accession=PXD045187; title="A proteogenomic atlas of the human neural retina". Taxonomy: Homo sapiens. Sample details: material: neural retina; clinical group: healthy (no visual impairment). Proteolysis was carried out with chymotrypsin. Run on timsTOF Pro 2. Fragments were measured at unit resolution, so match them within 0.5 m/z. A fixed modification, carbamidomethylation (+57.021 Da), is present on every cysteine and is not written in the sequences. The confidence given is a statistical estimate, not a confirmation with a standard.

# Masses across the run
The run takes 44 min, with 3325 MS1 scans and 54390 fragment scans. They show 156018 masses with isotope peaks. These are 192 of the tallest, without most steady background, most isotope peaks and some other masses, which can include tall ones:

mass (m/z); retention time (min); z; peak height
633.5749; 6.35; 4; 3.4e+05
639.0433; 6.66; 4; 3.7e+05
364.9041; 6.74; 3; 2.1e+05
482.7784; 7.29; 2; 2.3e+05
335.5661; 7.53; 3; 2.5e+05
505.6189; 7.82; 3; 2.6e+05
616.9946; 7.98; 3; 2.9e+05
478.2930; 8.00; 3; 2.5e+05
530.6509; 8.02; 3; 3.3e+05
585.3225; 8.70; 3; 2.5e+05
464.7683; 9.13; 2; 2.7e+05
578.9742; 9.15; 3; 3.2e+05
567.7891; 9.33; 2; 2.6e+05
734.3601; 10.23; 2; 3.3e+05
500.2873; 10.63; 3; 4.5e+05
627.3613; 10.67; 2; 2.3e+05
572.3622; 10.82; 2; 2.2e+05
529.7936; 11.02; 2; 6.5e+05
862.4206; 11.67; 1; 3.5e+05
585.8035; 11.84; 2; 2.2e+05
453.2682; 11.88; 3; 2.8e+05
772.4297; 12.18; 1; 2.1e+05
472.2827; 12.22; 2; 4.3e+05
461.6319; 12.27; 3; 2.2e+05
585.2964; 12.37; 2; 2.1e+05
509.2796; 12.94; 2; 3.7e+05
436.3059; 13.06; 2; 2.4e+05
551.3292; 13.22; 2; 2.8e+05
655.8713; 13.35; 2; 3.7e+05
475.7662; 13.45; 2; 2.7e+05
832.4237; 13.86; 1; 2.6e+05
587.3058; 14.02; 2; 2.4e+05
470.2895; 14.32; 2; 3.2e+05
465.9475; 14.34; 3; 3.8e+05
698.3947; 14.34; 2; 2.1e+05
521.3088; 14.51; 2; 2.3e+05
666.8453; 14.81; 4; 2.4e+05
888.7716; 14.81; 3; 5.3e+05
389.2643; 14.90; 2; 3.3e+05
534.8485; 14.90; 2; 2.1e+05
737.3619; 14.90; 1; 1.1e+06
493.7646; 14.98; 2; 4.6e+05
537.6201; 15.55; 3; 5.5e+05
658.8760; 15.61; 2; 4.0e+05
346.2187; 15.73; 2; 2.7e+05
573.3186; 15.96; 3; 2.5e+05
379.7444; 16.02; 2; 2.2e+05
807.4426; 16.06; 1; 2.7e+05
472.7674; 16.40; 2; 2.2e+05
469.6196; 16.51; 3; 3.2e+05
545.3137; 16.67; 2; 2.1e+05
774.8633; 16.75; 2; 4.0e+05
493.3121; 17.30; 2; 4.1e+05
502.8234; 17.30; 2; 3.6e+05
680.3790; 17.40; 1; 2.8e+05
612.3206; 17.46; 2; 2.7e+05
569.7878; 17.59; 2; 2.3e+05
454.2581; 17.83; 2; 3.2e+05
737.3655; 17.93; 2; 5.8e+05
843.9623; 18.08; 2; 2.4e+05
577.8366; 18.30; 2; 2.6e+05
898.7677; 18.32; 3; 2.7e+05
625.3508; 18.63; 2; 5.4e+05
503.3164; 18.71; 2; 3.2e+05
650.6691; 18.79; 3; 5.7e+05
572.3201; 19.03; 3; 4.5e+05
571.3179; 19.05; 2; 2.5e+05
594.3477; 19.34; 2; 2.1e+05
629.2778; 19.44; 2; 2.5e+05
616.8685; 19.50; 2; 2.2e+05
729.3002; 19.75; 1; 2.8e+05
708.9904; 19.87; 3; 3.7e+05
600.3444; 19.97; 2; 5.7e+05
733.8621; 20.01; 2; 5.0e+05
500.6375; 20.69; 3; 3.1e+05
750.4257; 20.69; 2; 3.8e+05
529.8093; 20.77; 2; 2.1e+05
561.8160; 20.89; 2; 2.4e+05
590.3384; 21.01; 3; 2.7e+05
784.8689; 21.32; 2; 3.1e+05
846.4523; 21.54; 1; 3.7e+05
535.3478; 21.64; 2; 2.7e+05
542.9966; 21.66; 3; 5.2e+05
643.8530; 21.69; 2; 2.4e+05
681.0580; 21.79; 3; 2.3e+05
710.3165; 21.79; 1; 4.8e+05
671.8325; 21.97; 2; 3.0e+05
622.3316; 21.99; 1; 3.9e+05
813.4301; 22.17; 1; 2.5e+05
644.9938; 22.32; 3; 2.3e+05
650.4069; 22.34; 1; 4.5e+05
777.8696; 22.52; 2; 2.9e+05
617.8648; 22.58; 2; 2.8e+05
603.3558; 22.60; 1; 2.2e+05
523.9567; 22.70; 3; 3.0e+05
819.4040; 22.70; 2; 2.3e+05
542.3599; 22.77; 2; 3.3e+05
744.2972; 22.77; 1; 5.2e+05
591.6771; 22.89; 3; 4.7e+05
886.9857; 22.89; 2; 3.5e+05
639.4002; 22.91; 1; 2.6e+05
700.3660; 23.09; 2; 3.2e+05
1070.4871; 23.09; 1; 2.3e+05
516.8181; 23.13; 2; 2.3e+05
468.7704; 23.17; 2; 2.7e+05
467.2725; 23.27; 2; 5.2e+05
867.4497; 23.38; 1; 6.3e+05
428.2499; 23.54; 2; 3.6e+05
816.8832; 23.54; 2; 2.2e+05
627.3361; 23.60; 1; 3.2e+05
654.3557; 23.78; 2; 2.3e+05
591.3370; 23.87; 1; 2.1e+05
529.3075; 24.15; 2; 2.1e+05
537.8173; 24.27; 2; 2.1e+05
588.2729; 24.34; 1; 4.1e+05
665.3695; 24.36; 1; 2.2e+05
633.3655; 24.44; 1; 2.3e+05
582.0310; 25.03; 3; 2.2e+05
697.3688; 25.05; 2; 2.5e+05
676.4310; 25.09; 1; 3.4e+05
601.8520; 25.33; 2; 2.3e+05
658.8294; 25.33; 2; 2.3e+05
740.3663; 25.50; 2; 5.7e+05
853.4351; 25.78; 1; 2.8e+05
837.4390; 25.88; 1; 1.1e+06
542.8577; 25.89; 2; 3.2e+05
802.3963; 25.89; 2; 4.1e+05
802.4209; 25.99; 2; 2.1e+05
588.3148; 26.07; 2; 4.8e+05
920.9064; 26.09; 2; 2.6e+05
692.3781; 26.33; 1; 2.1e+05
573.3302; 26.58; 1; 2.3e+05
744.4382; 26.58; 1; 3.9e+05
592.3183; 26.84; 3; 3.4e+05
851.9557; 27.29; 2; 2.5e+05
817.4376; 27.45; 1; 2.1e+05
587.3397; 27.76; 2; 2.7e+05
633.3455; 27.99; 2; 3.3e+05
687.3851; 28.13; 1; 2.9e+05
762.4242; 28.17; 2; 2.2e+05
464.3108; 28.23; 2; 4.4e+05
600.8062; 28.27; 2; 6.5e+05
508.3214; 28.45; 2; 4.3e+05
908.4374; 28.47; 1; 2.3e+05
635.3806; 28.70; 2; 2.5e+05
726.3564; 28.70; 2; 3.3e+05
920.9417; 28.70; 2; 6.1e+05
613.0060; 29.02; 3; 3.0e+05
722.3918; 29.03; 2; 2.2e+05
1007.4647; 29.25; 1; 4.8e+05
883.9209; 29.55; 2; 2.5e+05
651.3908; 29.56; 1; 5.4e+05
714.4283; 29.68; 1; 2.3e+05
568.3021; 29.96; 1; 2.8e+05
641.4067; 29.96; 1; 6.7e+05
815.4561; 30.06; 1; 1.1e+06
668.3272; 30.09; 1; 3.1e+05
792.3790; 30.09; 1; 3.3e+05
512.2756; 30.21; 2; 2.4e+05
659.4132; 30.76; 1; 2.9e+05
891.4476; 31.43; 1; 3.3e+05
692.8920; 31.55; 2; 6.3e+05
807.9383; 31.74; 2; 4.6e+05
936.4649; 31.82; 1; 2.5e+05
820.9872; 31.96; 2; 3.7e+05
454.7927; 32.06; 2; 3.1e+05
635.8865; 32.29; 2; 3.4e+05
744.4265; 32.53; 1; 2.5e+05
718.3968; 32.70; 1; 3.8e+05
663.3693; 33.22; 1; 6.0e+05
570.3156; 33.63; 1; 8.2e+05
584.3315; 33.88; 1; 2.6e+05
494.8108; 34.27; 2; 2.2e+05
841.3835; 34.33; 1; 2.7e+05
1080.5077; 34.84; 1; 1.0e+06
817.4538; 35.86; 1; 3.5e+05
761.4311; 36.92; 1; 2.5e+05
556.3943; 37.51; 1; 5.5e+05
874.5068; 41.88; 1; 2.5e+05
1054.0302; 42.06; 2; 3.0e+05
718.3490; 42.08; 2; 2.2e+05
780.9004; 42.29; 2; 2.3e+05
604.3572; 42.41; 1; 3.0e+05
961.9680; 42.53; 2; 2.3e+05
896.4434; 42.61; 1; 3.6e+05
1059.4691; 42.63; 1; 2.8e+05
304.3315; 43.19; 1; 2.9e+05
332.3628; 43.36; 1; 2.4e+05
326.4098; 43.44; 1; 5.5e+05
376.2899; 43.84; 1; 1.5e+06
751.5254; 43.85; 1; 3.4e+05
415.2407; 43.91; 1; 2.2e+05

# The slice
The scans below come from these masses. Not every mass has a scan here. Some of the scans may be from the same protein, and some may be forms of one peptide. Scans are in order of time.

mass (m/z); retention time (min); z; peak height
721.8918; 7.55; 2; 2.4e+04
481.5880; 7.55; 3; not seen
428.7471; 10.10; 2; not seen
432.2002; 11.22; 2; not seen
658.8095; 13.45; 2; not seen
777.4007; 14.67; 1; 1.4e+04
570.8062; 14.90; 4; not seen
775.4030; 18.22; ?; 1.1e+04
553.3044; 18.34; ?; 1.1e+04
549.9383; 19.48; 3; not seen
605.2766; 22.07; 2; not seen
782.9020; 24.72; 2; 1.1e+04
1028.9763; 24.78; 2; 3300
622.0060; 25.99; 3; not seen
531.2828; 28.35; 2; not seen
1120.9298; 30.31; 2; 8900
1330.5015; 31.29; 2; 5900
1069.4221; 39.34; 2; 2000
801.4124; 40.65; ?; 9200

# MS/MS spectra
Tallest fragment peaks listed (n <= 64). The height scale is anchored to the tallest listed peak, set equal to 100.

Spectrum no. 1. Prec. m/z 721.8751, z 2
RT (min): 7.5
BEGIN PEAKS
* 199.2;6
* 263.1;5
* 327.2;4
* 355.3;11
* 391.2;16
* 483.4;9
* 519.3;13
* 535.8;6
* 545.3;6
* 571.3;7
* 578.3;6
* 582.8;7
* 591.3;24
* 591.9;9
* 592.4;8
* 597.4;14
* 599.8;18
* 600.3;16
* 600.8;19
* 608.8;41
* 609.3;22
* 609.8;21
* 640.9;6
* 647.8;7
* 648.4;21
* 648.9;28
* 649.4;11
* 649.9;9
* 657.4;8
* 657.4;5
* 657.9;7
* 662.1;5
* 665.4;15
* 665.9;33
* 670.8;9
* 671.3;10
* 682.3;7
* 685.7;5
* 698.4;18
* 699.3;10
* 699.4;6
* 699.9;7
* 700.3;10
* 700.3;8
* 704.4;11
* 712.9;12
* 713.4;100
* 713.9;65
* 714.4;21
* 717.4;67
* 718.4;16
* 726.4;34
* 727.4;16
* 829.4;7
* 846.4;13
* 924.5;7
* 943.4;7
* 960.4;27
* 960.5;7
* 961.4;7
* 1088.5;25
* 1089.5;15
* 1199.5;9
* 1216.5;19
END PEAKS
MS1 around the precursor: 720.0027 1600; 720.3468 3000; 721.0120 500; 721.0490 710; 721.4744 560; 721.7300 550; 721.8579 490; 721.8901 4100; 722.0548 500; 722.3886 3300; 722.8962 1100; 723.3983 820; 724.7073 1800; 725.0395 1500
Peptide: LIQKNEPTKENE
ID confidence: confident, 99%
Fragment ions:
199.2	a2
327.2	a3
355.3	b3
391.2	y3
483.4	b4
519.3	y4
535.8	y9-H2O++
591.3	b10++
597.4	b5
599.8	y10-H2O++
608.8	y10++
648.4	b11++
665.4	y11++
698.4	a6
712.9	precursor-H2O++
717.4	y6
718.4	y6 isotope
726.4	b6
727.4	b6 isotope
829.4	y7-NH3
846.4	y7
924.5	b8
943.4	y8-NH3
960.4	y8
1088.5	y9
1089.5	y9 isotope
1199.5	y10-NH3
1216.5	y10

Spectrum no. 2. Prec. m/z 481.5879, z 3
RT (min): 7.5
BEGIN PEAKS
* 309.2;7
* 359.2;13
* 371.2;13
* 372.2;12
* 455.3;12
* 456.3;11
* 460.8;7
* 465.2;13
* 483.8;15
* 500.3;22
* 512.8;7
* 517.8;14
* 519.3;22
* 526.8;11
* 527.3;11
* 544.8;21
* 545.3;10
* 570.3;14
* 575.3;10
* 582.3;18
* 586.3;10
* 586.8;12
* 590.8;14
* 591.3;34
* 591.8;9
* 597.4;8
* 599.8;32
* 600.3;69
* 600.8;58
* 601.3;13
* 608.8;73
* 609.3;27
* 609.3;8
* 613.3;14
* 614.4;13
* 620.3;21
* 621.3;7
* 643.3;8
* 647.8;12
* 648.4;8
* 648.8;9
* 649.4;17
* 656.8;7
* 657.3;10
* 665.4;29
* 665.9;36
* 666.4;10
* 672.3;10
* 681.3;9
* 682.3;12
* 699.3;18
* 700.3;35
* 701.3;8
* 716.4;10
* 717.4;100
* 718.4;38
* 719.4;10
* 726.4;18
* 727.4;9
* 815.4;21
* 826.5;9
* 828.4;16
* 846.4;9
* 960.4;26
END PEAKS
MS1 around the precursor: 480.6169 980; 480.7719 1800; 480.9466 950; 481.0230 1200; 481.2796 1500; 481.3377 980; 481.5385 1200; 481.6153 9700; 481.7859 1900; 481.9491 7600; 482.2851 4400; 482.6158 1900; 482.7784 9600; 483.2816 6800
The same neutral mass as scan 1, at another charge and at about the same time. The peaks in common include that scan's b10++, b11++, y4, y6, y7, y8, y10++ and y11++.
Peptide: LIQKNEPTKENE
ID confidence: confident, 99%
Fragment ions:
359.2	y6++
519.3	y4
526.8	b9++
544.8	y9++
591.3	b10++
597.4	b5
599.8	y10-H2O++
608.8	y10++
620.3	y5
621.3	y5 isotope
648.4	b11++
665.4	y11++
717.4	y6
718.4	y6 isotope
726.4	b6
727.4	b6 isotope
846.4	y7
960.4	y8

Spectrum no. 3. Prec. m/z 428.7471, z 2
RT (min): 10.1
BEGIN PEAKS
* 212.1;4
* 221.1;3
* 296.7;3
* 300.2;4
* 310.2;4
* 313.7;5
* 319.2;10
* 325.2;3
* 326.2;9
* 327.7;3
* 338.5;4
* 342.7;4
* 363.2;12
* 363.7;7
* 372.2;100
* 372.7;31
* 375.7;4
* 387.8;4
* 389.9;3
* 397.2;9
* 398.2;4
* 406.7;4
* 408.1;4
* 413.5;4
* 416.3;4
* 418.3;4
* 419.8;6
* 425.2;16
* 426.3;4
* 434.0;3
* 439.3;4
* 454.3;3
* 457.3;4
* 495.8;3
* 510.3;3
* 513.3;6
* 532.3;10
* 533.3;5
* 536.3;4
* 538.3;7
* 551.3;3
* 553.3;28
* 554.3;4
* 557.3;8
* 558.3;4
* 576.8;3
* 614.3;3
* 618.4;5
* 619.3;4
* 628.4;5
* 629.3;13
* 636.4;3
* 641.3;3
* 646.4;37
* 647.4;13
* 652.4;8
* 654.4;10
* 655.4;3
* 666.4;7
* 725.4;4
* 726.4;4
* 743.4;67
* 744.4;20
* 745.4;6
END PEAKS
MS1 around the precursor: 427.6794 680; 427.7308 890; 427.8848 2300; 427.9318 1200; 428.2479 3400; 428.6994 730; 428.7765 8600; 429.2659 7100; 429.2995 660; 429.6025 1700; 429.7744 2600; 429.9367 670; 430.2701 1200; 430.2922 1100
Peptide: IPNNVKTA
ID confidence: possible, 50%
Also possible: LPNNVKTA (possible, 50%)
Fragment ions under the best match:
319.2	y3
325.2	b3
363.2	y7-H2O++
372.2	y7++
418.3	y4
439.3	b4
532.3	y5
533.3	y5 isotope
538.3	b5
628.4	y6-H2O
629.3	y6-NH3
646.4	y6
647.4	y6 isotope
666.4	b6
725.4	y7-H2O
743.4	y7
744.4	y7 isotope

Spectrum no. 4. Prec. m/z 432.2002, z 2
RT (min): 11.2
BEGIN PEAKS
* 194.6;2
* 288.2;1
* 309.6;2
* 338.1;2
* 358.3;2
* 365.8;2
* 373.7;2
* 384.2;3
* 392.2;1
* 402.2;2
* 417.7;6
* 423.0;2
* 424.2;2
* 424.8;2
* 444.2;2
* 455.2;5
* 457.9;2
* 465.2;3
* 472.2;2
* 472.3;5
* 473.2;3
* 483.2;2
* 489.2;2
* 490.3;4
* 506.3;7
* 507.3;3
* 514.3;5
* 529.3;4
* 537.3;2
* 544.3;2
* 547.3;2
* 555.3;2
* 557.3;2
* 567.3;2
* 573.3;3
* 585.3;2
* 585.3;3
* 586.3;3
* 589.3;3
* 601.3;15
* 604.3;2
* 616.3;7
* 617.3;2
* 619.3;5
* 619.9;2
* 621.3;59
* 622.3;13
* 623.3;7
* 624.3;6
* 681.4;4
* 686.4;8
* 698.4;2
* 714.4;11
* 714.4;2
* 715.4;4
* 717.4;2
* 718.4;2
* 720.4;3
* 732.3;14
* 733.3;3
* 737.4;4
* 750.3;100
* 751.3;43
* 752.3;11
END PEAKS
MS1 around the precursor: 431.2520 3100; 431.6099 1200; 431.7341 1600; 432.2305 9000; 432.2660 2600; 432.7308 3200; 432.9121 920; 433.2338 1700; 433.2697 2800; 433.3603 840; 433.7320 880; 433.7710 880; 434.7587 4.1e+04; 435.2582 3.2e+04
Peptide: IEDRAEM
ID confidence: confident, 99%
Fragment ions:
489.2	y4-NH3
506.3	y4
507.3	y4 isotope
514.3	b4
557.3	a5
585.3	b5
621.3	y5
622.3	y5 isotope
686.4	a6
714.4	b6
732.3	y6-H2O
750.3	y6
751.3	y6 isotope

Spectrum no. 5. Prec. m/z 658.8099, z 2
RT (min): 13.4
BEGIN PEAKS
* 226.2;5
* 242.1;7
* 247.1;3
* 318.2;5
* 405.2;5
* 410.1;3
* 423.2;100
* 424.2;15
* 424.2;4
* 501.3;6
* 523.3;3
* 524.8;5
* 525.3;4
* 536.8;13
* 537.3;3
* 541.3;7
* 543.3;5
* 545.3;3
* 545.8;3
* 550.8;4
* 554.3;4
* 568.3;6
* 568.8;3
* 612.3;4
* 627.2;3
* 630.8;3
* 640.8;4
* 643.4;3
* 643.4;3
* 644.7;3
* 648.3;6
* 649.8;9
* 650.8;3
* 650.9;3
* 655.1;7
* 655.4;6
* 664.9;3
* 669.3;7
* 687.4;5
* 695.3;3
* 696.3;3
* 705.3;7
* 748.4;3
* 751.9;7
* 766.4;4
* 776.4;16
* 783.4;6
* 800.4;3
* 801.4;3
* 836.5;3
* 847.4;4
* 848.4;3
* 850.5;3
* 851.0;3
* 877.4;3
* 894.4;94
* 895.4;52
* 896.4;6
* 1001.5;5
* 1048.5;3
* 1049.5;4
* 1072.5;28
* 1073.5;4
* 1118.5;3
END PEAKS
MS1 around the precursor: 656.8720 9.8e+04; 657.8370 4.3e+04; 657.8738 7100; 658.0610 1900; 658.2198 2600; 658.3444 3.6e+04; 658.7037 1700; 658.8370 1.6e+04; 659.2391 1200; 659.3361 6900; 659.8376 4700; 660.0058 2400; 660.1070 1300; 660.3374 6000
Peptide: KAPEDAGPQPGSY
ID confidence: confident, 99%
Fragment ions:
405.2	y4-H2O
423.2	y4
424.2	y4 isotope
523.3	b5-H2O
541.3	b5
612.3	b6
648.3	y6
649.8	precursor-H2O++
669.3	b7
687.4	y7-H2O
705.3	y7
748.4	b8-H2O
766.4	b8
776.4	y8
877.4	b9-NH3
894.4	b9
895.4	b9 isotope
1048.5	b11
1118.5	b12-NH3

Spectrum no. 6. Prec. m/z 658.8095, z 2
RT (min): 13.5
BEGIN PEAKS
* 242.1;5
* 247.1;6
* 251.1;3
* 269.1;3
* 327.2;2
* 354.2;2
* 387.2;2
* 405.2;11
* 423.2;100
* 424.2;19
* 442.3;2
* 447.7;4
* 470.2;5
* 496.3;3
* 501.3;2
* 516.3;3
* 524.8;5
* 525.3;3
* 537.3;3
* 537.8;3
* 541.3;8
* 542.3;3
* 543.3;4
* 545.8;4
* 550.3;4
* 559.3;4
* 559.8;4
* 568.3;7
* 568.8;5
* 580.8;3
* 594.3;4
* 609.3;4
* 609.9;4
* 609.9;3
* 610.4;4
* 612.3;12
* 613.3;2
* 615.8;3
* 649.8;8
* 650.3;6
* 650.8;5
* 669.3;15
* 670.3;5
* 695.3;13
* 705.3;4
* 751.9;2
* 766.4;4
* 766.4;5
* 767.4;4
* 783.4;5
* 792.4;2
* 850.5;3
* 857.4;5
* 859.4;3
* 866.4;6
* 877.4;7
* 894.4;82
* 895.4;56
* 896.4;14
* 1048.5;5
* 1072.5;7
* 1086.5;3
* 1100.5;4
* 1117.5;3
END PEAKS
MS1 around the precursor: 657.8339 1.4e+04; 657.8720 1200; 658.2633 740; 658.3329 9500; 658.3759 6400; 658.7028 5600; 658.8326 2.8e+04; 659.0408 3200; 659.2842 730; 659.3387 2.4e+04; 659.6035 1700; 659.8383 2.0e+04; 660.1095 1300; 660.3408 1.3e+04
The same precursor as scan 5 and at about the same time. The peaks in common include that scan's b5, b6, b7, b8, b9, b11, y4 and y7.
Peptide: KAPEDAGPQPGSY
ID confidence: confident, 99%
Fragment ions:
251.1	y2-H2O
405.2	y4-H2O
423.2	y4
424.2	y4 isotope
541.3	b5
542.3	b5 isotope
594.3	b6-H2O
612.3	b6
613.3	b6 isotope
669.3	b7
670.3	b7 isotope
705.3	y7
766.4	b8
866.4	a9
877.4	b9-NH3
894.4	b9
895.4	b9 isotope
1048.5	b11
1100.5	y11-NH3

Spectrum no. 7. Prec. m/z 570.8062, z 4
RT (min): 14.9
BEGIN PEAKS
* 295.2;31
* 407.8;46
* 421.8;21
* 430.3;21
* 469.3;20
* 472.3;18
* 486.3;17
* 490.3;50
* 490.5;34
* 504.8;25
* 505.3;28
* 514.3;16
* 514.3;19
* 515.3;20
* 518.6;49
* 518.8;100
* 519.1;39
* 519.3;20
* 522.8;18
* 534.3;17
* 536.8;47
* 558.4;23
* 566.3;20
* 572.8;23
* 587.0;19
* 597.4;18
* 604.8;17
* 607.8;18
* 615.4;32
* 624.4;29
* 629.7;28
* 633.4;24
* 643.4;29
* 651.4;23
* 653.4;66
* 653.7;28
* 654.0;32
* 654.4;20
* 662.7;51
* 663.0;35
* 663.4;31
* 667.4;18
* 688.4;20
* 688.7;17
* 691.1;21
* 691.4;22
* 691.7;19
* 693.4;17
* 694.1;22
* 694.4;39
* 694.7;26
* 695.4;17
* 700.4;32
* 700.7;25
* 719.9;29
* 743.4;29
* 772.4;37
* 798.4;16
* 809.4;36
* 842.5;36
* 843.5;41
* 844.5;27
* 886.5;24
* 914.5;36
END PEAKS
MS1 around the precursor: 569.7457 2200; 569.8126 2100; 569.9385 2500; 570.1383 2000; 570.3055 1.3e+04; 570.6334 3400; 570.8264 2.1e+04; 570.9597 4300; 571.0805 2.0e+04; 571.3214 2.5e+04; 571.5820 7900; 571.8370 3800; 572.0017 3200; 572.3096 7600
Peptide: unidentified

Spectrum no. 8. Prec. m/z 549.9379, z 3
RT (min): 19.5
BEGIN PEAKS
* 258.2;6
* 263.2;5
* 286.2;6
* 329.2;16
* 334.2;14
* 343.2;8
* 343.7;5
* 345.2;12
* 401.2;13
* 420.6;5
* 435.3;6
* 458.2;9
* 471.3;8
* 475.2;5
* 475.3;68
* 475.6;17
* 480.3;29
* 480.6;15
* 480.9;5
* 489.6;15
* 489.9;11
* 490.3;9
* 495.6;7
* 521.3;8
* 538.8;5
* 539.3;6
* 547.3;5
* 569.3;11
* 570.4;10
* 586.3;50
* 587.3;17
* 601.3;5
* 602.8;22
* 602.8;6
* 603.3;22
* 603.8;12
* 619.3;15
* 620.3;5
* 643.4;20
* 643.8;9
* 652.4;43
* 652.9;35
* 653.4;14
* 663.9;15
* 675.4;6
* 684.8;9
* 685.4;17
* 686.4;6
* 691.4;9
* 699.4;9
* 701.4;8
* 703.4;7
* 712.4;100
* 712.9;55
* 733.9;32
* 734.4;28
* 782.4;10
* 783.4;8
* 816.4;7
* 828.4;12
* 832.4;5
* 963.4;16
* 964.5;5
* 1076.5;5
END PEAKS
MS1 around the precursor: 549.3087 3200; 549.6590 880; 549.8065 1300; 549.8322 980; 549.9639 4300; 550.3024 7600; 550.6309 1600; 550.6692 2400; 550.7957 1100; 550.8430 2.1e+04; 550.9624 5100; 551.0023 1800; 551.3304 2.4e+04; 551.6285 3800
Peptide: REDGKVFDEKVYY
ID confidence: confident, 99%
Fragment ions:
258.2	a2
286.2	b2
334.2	b6-H2O++
343.2	b6++
345.2	y2
401.2	b3
458.2	b4
489.9	b12+++
538.8	b9++
569.3	b5-NH3
586.3	b5
587.3	b5 isotope
602.8	b10++
643.4	b11-H2O++
652.4	b11++
685.4	b6
686.4	b6 isotope
701.4	y5
733.9	b12++
816.4	y6
832.4	b7
963.4	y7
964.5	y7 isotope
1076.5	b9

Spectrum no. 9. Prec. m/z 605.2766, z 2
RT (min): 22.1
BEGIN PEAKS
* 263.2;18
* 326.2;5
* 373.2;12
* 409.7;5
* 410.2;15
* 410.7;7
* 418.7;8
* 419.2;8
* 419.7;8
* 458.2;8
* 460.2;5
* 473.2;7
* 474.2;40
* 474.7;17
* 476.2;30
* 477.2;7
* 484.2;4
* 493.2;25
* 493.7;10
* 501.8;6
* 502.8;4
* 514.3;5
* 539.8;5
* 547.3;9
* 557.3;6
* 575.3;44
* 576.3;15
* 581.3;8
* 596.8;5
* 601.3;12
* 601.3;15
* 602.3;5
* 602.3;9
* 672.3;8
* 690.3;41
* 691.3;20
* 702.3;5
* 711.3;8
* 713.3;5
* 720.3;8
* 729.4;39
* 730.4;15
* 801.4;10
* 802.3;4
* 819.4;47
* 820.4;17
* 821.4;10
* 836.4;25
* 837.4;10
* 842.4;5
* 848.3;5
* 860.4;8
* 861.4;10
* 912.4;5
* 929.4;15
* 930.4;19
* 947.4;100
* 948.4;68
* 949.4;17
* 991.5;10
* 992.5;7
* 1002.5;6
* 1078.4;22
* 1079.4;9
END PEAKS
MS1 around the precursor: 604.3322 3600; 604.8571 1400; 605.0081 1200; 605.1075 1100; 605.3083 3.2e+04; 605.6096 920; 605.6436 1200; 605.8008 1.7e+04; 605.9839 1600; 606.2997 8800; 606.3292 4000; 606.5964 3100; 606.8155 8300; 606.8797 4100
Peptide: SMKEVDEQML
ID confidence: confident, 99%
Fragment ions:
263.2	y2
373.2	y3-H2O
410.2	b7++
458.2	b4-H2O
474.2	b8++
476.2	b4
477.2	b4 isotope
547.3	a5
557.3	b5-H2O
575.3	b5
576.3	b5 isotope
672.3	b6-H2O
690.3	b6
691.3	b6 isotope
801.4	b7-H2O
819.4	b7
820.4	b7 isotope
929.4	b8-H2O
930.4	b8-NH3
947.4	b8
948.4	b8 isotope
991.5	y8
992.5	y8 isotope
1078.4	b9
1079.4	b9 isotope

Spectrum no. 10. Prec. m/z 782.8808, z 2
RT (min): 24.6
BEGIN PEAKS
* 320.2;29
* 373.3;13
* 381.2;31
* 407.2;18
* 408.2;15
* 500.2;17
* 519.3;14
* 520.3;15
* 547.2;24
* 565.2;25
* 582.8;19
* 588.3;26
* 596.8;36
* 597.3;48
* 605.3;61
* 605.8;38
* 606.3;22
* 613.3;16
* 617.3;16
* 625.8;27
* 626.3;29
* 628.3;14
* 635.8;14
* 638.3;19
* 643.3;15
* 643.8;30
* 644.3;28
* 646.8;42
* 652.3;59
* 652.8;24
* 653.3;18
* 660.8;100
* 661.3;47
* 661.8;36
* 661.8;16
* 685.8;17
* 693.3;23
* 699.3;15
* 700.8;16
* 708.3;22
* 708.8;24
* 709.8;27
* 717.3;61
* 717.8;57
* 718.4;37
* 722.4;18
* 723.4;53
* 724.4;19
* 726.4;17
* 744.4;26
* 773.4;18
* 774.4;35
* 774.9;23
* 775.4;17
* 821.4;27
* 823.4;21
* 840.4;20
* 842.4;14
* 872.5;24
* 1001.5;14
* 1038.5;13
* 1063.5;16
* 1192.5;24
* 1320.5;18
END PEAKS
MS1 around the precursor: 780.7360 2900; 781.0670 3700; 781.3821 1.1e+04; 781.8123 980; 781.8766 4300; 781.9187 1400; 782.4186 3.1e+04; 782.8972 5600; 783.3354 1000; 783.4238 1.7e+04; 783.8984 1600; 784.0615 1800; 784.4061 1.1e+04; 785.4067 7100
Peptide: DGFSSAQKNQEQLL
ID confidence: confident, 99%
Fragment ions:
320.2	b3
373.3	y3
407.2	b4
547.2	b6-H2O
565.2	b6
596.8	b11++
613.3	y5-NH3
660.8	b12++
693.3	b7
717.3	b13++
726.4	y6-H2O
744.4	y6
821.4	b8
872.5	y7
1063.5	b10
1192.5	b11
1320.5	b12

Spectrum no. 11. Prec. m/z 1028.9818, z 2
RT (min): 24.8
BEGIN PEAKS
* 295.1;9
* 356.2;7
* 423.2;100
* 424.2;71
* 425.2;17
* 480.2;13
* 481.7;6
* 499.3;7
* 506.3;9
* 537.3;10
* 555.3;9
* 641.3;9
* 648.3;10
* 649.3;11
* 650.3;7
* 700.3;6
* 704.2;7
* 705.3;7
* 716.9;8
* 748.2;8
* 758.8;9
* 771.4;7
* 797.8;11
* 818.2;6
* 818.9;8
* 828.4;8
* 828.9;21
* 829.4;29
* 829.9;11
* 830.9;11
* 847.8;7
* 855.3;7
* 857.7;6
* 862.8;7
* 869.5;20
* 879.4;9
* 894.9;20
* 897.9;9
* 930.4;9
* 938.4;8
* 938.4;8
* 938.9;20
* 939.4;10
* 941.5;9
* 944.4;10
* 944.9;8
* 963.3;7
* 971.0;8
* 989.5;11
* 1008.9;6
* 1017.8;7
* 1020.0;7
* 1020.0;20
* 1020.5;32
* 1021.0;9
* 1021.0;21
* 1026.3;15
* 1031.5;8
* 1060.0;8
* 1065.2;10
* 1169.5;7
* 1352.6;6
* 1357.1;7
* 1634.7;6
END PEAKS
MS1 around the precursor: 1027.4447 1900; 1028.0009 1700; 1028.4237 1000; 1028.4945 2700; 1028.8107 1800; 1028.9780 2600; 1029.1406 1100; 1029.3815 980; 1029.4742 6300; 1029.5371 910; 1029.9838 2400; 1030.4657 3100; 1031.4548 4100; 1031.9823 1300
Relative to scan 5, the neutral mass is about 740.34 Da heavier. Recurring here: scan 5's y4, y6 and y7. Moved by the same mass: scan 5's b6 to 1352.6 (b13 here), b9 to 1634.7 (b16 here).
Peptide: AVETPGWKAPEDAGPQPGSY
ID confidence: confident, 98%
Fragment ions:
423.2	y4
480.2	b5-H2O
537.3	b6-H2O
555.3	b6
641.3	b12++
648.3	y6
705.3	y7
771.4	y15-H2O++
828.9	y16++
869.5	b8
879.4	y17++
894.9	b18++
938.4	b19++
944.4	y18++
1020.0	precursor-H2O++
1020.5	y10
1352.6	b13
1634.7	b16

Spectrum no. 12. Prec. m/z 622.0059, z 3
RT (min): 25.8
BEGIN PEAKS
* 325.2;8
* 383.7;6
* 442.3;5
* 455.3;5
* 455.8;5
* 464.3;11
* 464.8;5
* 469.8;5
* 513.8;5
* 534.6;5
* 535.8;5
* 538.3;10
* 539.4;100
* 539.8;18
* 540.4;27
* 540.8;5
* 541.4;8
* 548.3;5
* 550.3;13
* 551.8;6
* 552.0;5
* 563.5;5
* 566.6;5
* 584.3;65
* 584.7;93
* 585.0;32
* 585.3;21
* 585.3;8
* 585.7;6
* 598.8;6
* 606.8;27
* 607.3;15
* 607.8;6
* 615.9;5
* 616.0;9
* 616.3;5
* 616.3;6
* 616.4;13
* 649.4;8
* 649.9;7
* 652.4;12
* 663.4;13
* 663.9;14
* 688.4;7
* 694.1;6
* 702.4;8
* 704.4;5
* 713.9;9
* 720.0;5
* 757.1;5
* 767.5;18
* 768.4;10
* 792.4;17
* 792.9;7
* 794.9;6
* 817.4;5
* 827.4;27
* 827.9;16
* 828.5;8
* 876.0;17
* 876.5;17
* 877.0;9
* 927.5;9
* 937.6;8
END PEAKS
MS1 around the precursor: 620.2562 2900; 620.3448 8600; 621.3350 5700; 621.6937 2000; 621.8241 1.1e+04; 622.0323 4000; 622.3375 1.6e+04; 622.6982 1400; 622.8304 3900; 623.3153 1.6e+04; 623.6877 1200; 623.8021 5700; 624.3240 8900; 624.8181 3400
Peptide: IPNNVKTAVCDIPPRGL
ID confidence: possible, 50%
Also possible: LPNNVKTAVCDIPPRGL (possible, 50%)
Fragment ions under the best match:
325.2	b3
442.3	y4
464.3	y8++
513.8	y9++
538.3	b5
539.4	y5
584.7	y16+++
606.8	b11++
616.4	precursor-H2O+++
649.4	b6-NH3
652.4	y6
663.4	b12++
767.5	y7 or b7
827.4	y15++
876.0	y16++
927.5	y8
937.6	b9

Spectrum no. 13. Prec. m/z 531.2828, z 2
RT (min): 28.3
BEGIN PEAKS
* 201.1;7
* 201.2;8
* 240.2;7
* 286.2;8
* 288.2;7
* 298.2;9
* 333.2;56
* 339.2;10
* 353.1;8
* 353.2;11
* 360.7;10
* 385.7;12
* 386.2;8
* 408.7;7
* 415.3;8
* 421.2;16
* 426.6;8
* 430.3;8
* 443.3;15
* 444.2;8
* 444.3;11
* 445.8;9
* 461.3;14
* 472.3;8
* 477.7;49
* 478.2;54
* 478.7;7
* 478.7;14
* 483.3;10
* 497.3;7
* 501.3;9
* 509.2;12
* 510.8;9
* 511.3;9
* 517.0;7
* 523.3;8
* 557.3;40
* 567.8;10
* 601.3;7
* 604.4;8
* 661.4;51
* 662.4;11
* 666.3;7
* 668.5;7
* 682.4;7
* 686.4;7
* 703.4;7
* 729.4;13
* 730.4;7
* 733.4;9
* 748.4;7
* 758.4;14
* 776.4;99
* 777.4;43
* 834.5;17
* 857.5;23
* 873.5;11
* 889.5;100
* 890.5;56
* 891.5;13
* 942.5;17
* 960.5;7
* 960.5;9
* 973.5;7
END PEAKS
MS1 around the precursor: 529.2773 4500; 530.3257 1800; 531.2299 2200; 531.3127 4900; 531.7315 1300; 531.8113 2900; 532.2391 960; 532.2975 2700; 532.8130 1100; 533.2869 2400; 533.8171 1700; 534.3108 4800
Peptide: TALDSLQKW
ID confidence: probable, 95%
Fragment ions:
286.2	b3
333.2	y2
443.3	y3-H2O
461.3	y3
557.3	y4-NH3
601.3	b6
661.4	y5
662.4	y5 isotope
729.4	b7
730.4	b7 isotope
758.4	y6-H2O
776.4	y6
777.4	y6 isotope
857.5	b8
889.5	y7
890.5	y7 isotope
942.5	y8-H2O
960.5	y8

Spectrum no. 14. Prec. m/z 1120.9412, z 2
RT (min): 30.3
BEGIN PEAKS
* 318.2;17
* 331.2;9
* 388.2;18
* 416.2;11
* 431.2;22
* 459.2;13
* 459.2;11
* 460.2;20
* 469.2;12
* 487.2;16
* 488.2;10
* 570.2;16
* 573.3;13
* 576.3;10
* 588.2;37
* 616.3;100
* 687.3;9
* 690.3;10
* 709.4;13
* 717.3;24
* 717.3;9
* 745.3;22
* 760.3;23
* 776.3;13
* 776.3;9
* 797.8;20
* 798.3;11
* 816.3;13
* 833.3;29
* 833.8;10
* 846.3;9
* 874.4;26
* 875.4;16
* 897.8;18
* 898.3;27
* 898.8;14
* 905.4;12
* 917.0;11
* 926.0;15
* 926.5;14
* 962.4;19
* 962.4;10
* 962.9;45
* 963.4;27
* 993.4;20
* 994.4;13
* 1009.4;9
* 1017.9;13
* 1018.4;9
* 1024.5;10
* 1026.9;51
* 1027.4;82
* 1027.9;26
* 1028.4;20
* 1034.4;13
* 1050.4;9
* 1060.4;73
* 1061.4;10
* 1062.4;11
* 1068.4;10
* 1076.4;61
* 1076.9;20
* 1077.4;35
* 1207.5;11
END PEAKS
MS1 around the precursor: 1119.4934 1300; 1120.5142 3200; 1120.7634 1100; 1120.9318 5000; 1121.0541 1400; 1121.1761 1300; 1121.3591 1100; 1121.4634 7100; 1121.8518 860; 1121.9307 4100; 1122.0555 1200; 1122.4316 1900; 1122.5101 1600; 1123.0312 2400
Peptide: QDATAEEEGEFEEEAEEEVA
ID confidence: confident, 99%
Fragment ions:
318.2	y3
388.2	a4
416.2	b4
459.2	a5
469.2	b5-H2O
487.2	b5
576.3	y5
588.2	a6
616.3	b6
717.3	a7
745.3	b7
776.3	y7
846.3	a8
874.4	b8
875.4	b8 isotope
905.4	y8
1034.4	y9
1060.4	b10
1061.4	b10 isotope
1207.5	b11

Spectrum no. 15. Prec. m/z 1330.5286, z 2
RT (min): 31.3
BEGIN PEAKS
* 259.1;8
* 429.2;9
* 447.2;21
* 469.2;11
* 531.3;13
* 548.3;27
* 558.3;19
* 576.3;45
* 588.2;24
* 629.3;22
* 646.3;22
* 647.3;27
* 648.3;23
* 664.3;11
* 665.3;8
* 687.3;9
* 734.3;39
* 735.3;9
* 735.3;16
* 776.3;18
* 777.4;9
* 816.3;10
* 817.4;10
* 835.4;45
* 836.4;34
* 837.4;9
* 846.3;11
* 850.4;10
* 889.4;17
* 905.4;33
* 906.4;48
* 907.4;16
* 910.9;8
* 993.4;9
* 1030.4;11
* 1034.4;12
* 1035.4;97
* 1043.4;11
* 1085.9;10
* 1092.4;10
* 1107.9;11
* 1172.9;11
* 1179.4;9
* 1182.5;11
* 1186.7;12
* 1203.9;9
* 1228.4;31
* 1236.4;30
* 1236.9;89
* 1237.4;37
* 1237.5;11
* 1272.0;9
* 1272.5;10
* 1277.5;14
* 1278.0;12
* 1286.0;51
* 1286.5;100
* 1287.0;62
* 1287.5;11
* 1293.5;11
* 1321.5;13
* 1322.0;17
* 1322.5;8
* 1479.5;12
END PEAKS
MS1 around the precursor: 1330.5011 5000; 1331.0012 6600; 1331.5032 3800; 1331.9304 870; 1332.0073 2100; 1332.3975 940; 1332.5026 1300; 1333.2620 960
Against scan 14, the neutral mass is about 419.17 Da heavier. The peaks in common include scan 14's y5, y7, y8 and y9. Moved by the same mass: that scan's b4 to 835.4 (b7 here), b5 to 906.4 (b8 here), b6 to 1035.4 (b9 here), b8 to 1293.5 (b11 here), b10 to 1479.5 (b13 here).
Peptide: QQYQDATAEEEGEFEEEAEEEVA
ID confidence: confident, 99%
Fragment ions:
429.2	y4-H2O
447.2	y4
531.3	b4-NH3
548.3	b4
558.3	y5-H2O
576.3	y5
629.3	y6-H2O
646.3	b5-NH3
647.3	y6
734.3	b6
735.3	b6 isotope
776.3	y7
777.4	y7 isotope
835.4	b7
889.4	b8-NH3
905.4	y8
906.4	b8
907.4	b8 isotope
1034.4	y9
1035.4	b9
1293.5	b11
1321.5	precursor-H2O++
1479.5	b13

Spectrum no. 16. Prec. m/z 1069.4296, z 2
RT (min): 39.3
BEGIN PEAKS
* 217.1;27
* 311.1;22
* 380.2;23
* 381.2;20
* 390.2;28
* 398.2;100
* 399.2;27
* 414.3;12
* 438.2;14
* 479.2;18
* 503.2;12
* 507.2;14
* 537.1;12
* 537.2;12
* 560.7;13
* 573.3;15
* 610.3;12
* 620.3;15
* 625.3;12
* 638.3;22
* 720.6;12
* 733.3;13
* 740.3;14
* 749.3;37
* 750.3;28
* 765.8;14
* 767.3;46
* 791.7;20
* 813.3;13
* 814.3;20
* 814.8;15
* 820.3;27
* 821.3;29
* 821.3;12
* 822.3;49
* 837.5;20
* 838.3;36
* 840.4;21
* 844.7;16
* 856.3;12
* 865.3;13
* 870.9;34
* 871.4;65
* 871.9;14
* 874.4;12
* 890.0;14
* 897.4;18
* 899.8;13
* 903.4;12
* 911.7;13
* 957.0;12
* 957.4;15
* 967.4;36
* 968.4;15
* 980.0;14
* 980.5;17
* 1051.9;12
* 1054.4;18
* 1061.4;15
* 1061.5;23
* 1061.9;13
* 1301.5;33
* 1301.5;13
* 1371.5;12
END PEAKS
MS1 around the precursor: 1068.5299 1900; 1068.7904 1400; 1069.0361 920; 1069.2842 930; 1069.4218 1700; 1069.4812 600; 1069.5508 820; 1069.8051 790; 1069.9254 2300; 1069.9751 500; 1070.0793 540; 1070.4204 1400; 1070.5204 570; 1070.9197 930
Peptide: EMEFTEAESNMNDLVSEY
ID confidence: confident, 99%
Fragment ions:
311.1	y2
380.2	y3-H2O
390.2	b3
398.2	y3
399.2	y3 isotope
479.2	y4-H2O
537.2	b4
610.3	y5
620.3	b5-H2O
638.3	b5
749.3	b6-H2O
767.3	b6
820.3	b7-H2O
822.3	y7-NH3
838.3	b7
967.4	b8
968.4	b8 isotope
1054.4	b9
1371.5	y12

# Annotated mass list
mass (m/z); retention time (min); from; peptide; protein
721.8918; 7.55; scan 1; LIQKNEPTKENE; HEBP2
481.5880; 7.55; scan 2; LIQKNEPTKENE; HEBP2
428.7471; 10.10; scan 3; IPNNVKTA (I or L uncertain); TUBB4B (or a close relative)
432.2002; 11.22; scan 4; IEDRAEM; HEBP2
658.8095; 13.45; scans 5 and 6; KAPEDAGPQPGSY; HEBP2
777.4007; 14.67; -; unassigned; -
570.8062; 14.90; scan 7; unassigned; -
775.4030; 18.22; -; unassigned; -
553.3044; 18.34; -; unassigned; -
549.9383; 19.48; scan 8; REDGKVFDEKVYY; HEBP2
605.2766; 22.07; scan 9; SMKEVDEQML; TUBB4B (or a close relative)
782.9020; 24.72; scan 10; DGFSSAQKNQEQLL; HEBP2
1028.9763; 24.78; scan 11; AVETPGWKAPEDAGPQPGSY; HEBP2
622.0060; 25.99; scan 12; IPNNVKTAVCDIPPRGL (I or L uncertain); TUBB4B (or a close relative)
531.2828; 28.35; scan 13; TALDSLQKW; DYNC1LI1
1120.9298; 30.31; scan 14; QDATAEEEGEFEEEAEEEVA; TUBB4B
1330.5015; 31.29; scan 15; QQYQDATAEEEGEFEEEAEEEVA; TUBB4B
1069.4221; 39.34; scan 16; EMEFTEAESNMNDLVSEY; TUBB4B (or a close relative)
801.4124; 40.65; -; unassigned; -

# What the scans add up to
- Scans 1, 2, 4, 5, 6, 8, 10 and 11: 6 peptides of Heme-binding protein 2 (HEBP2, Q9Y5Z4). These scans cover residues 19-38, 129-135, 143-156, 163-175 and 194-205 of its 205 residues.
- Scans 3, 9, 12, 14, 15 and 16: 6 peptides of Tubulin beta-4B chain (TUBB4B, P68371). These scans cover residues 322-331, 345-361 and 405-445 of its 445 residues. 4 of the peptides could also come from a close relative.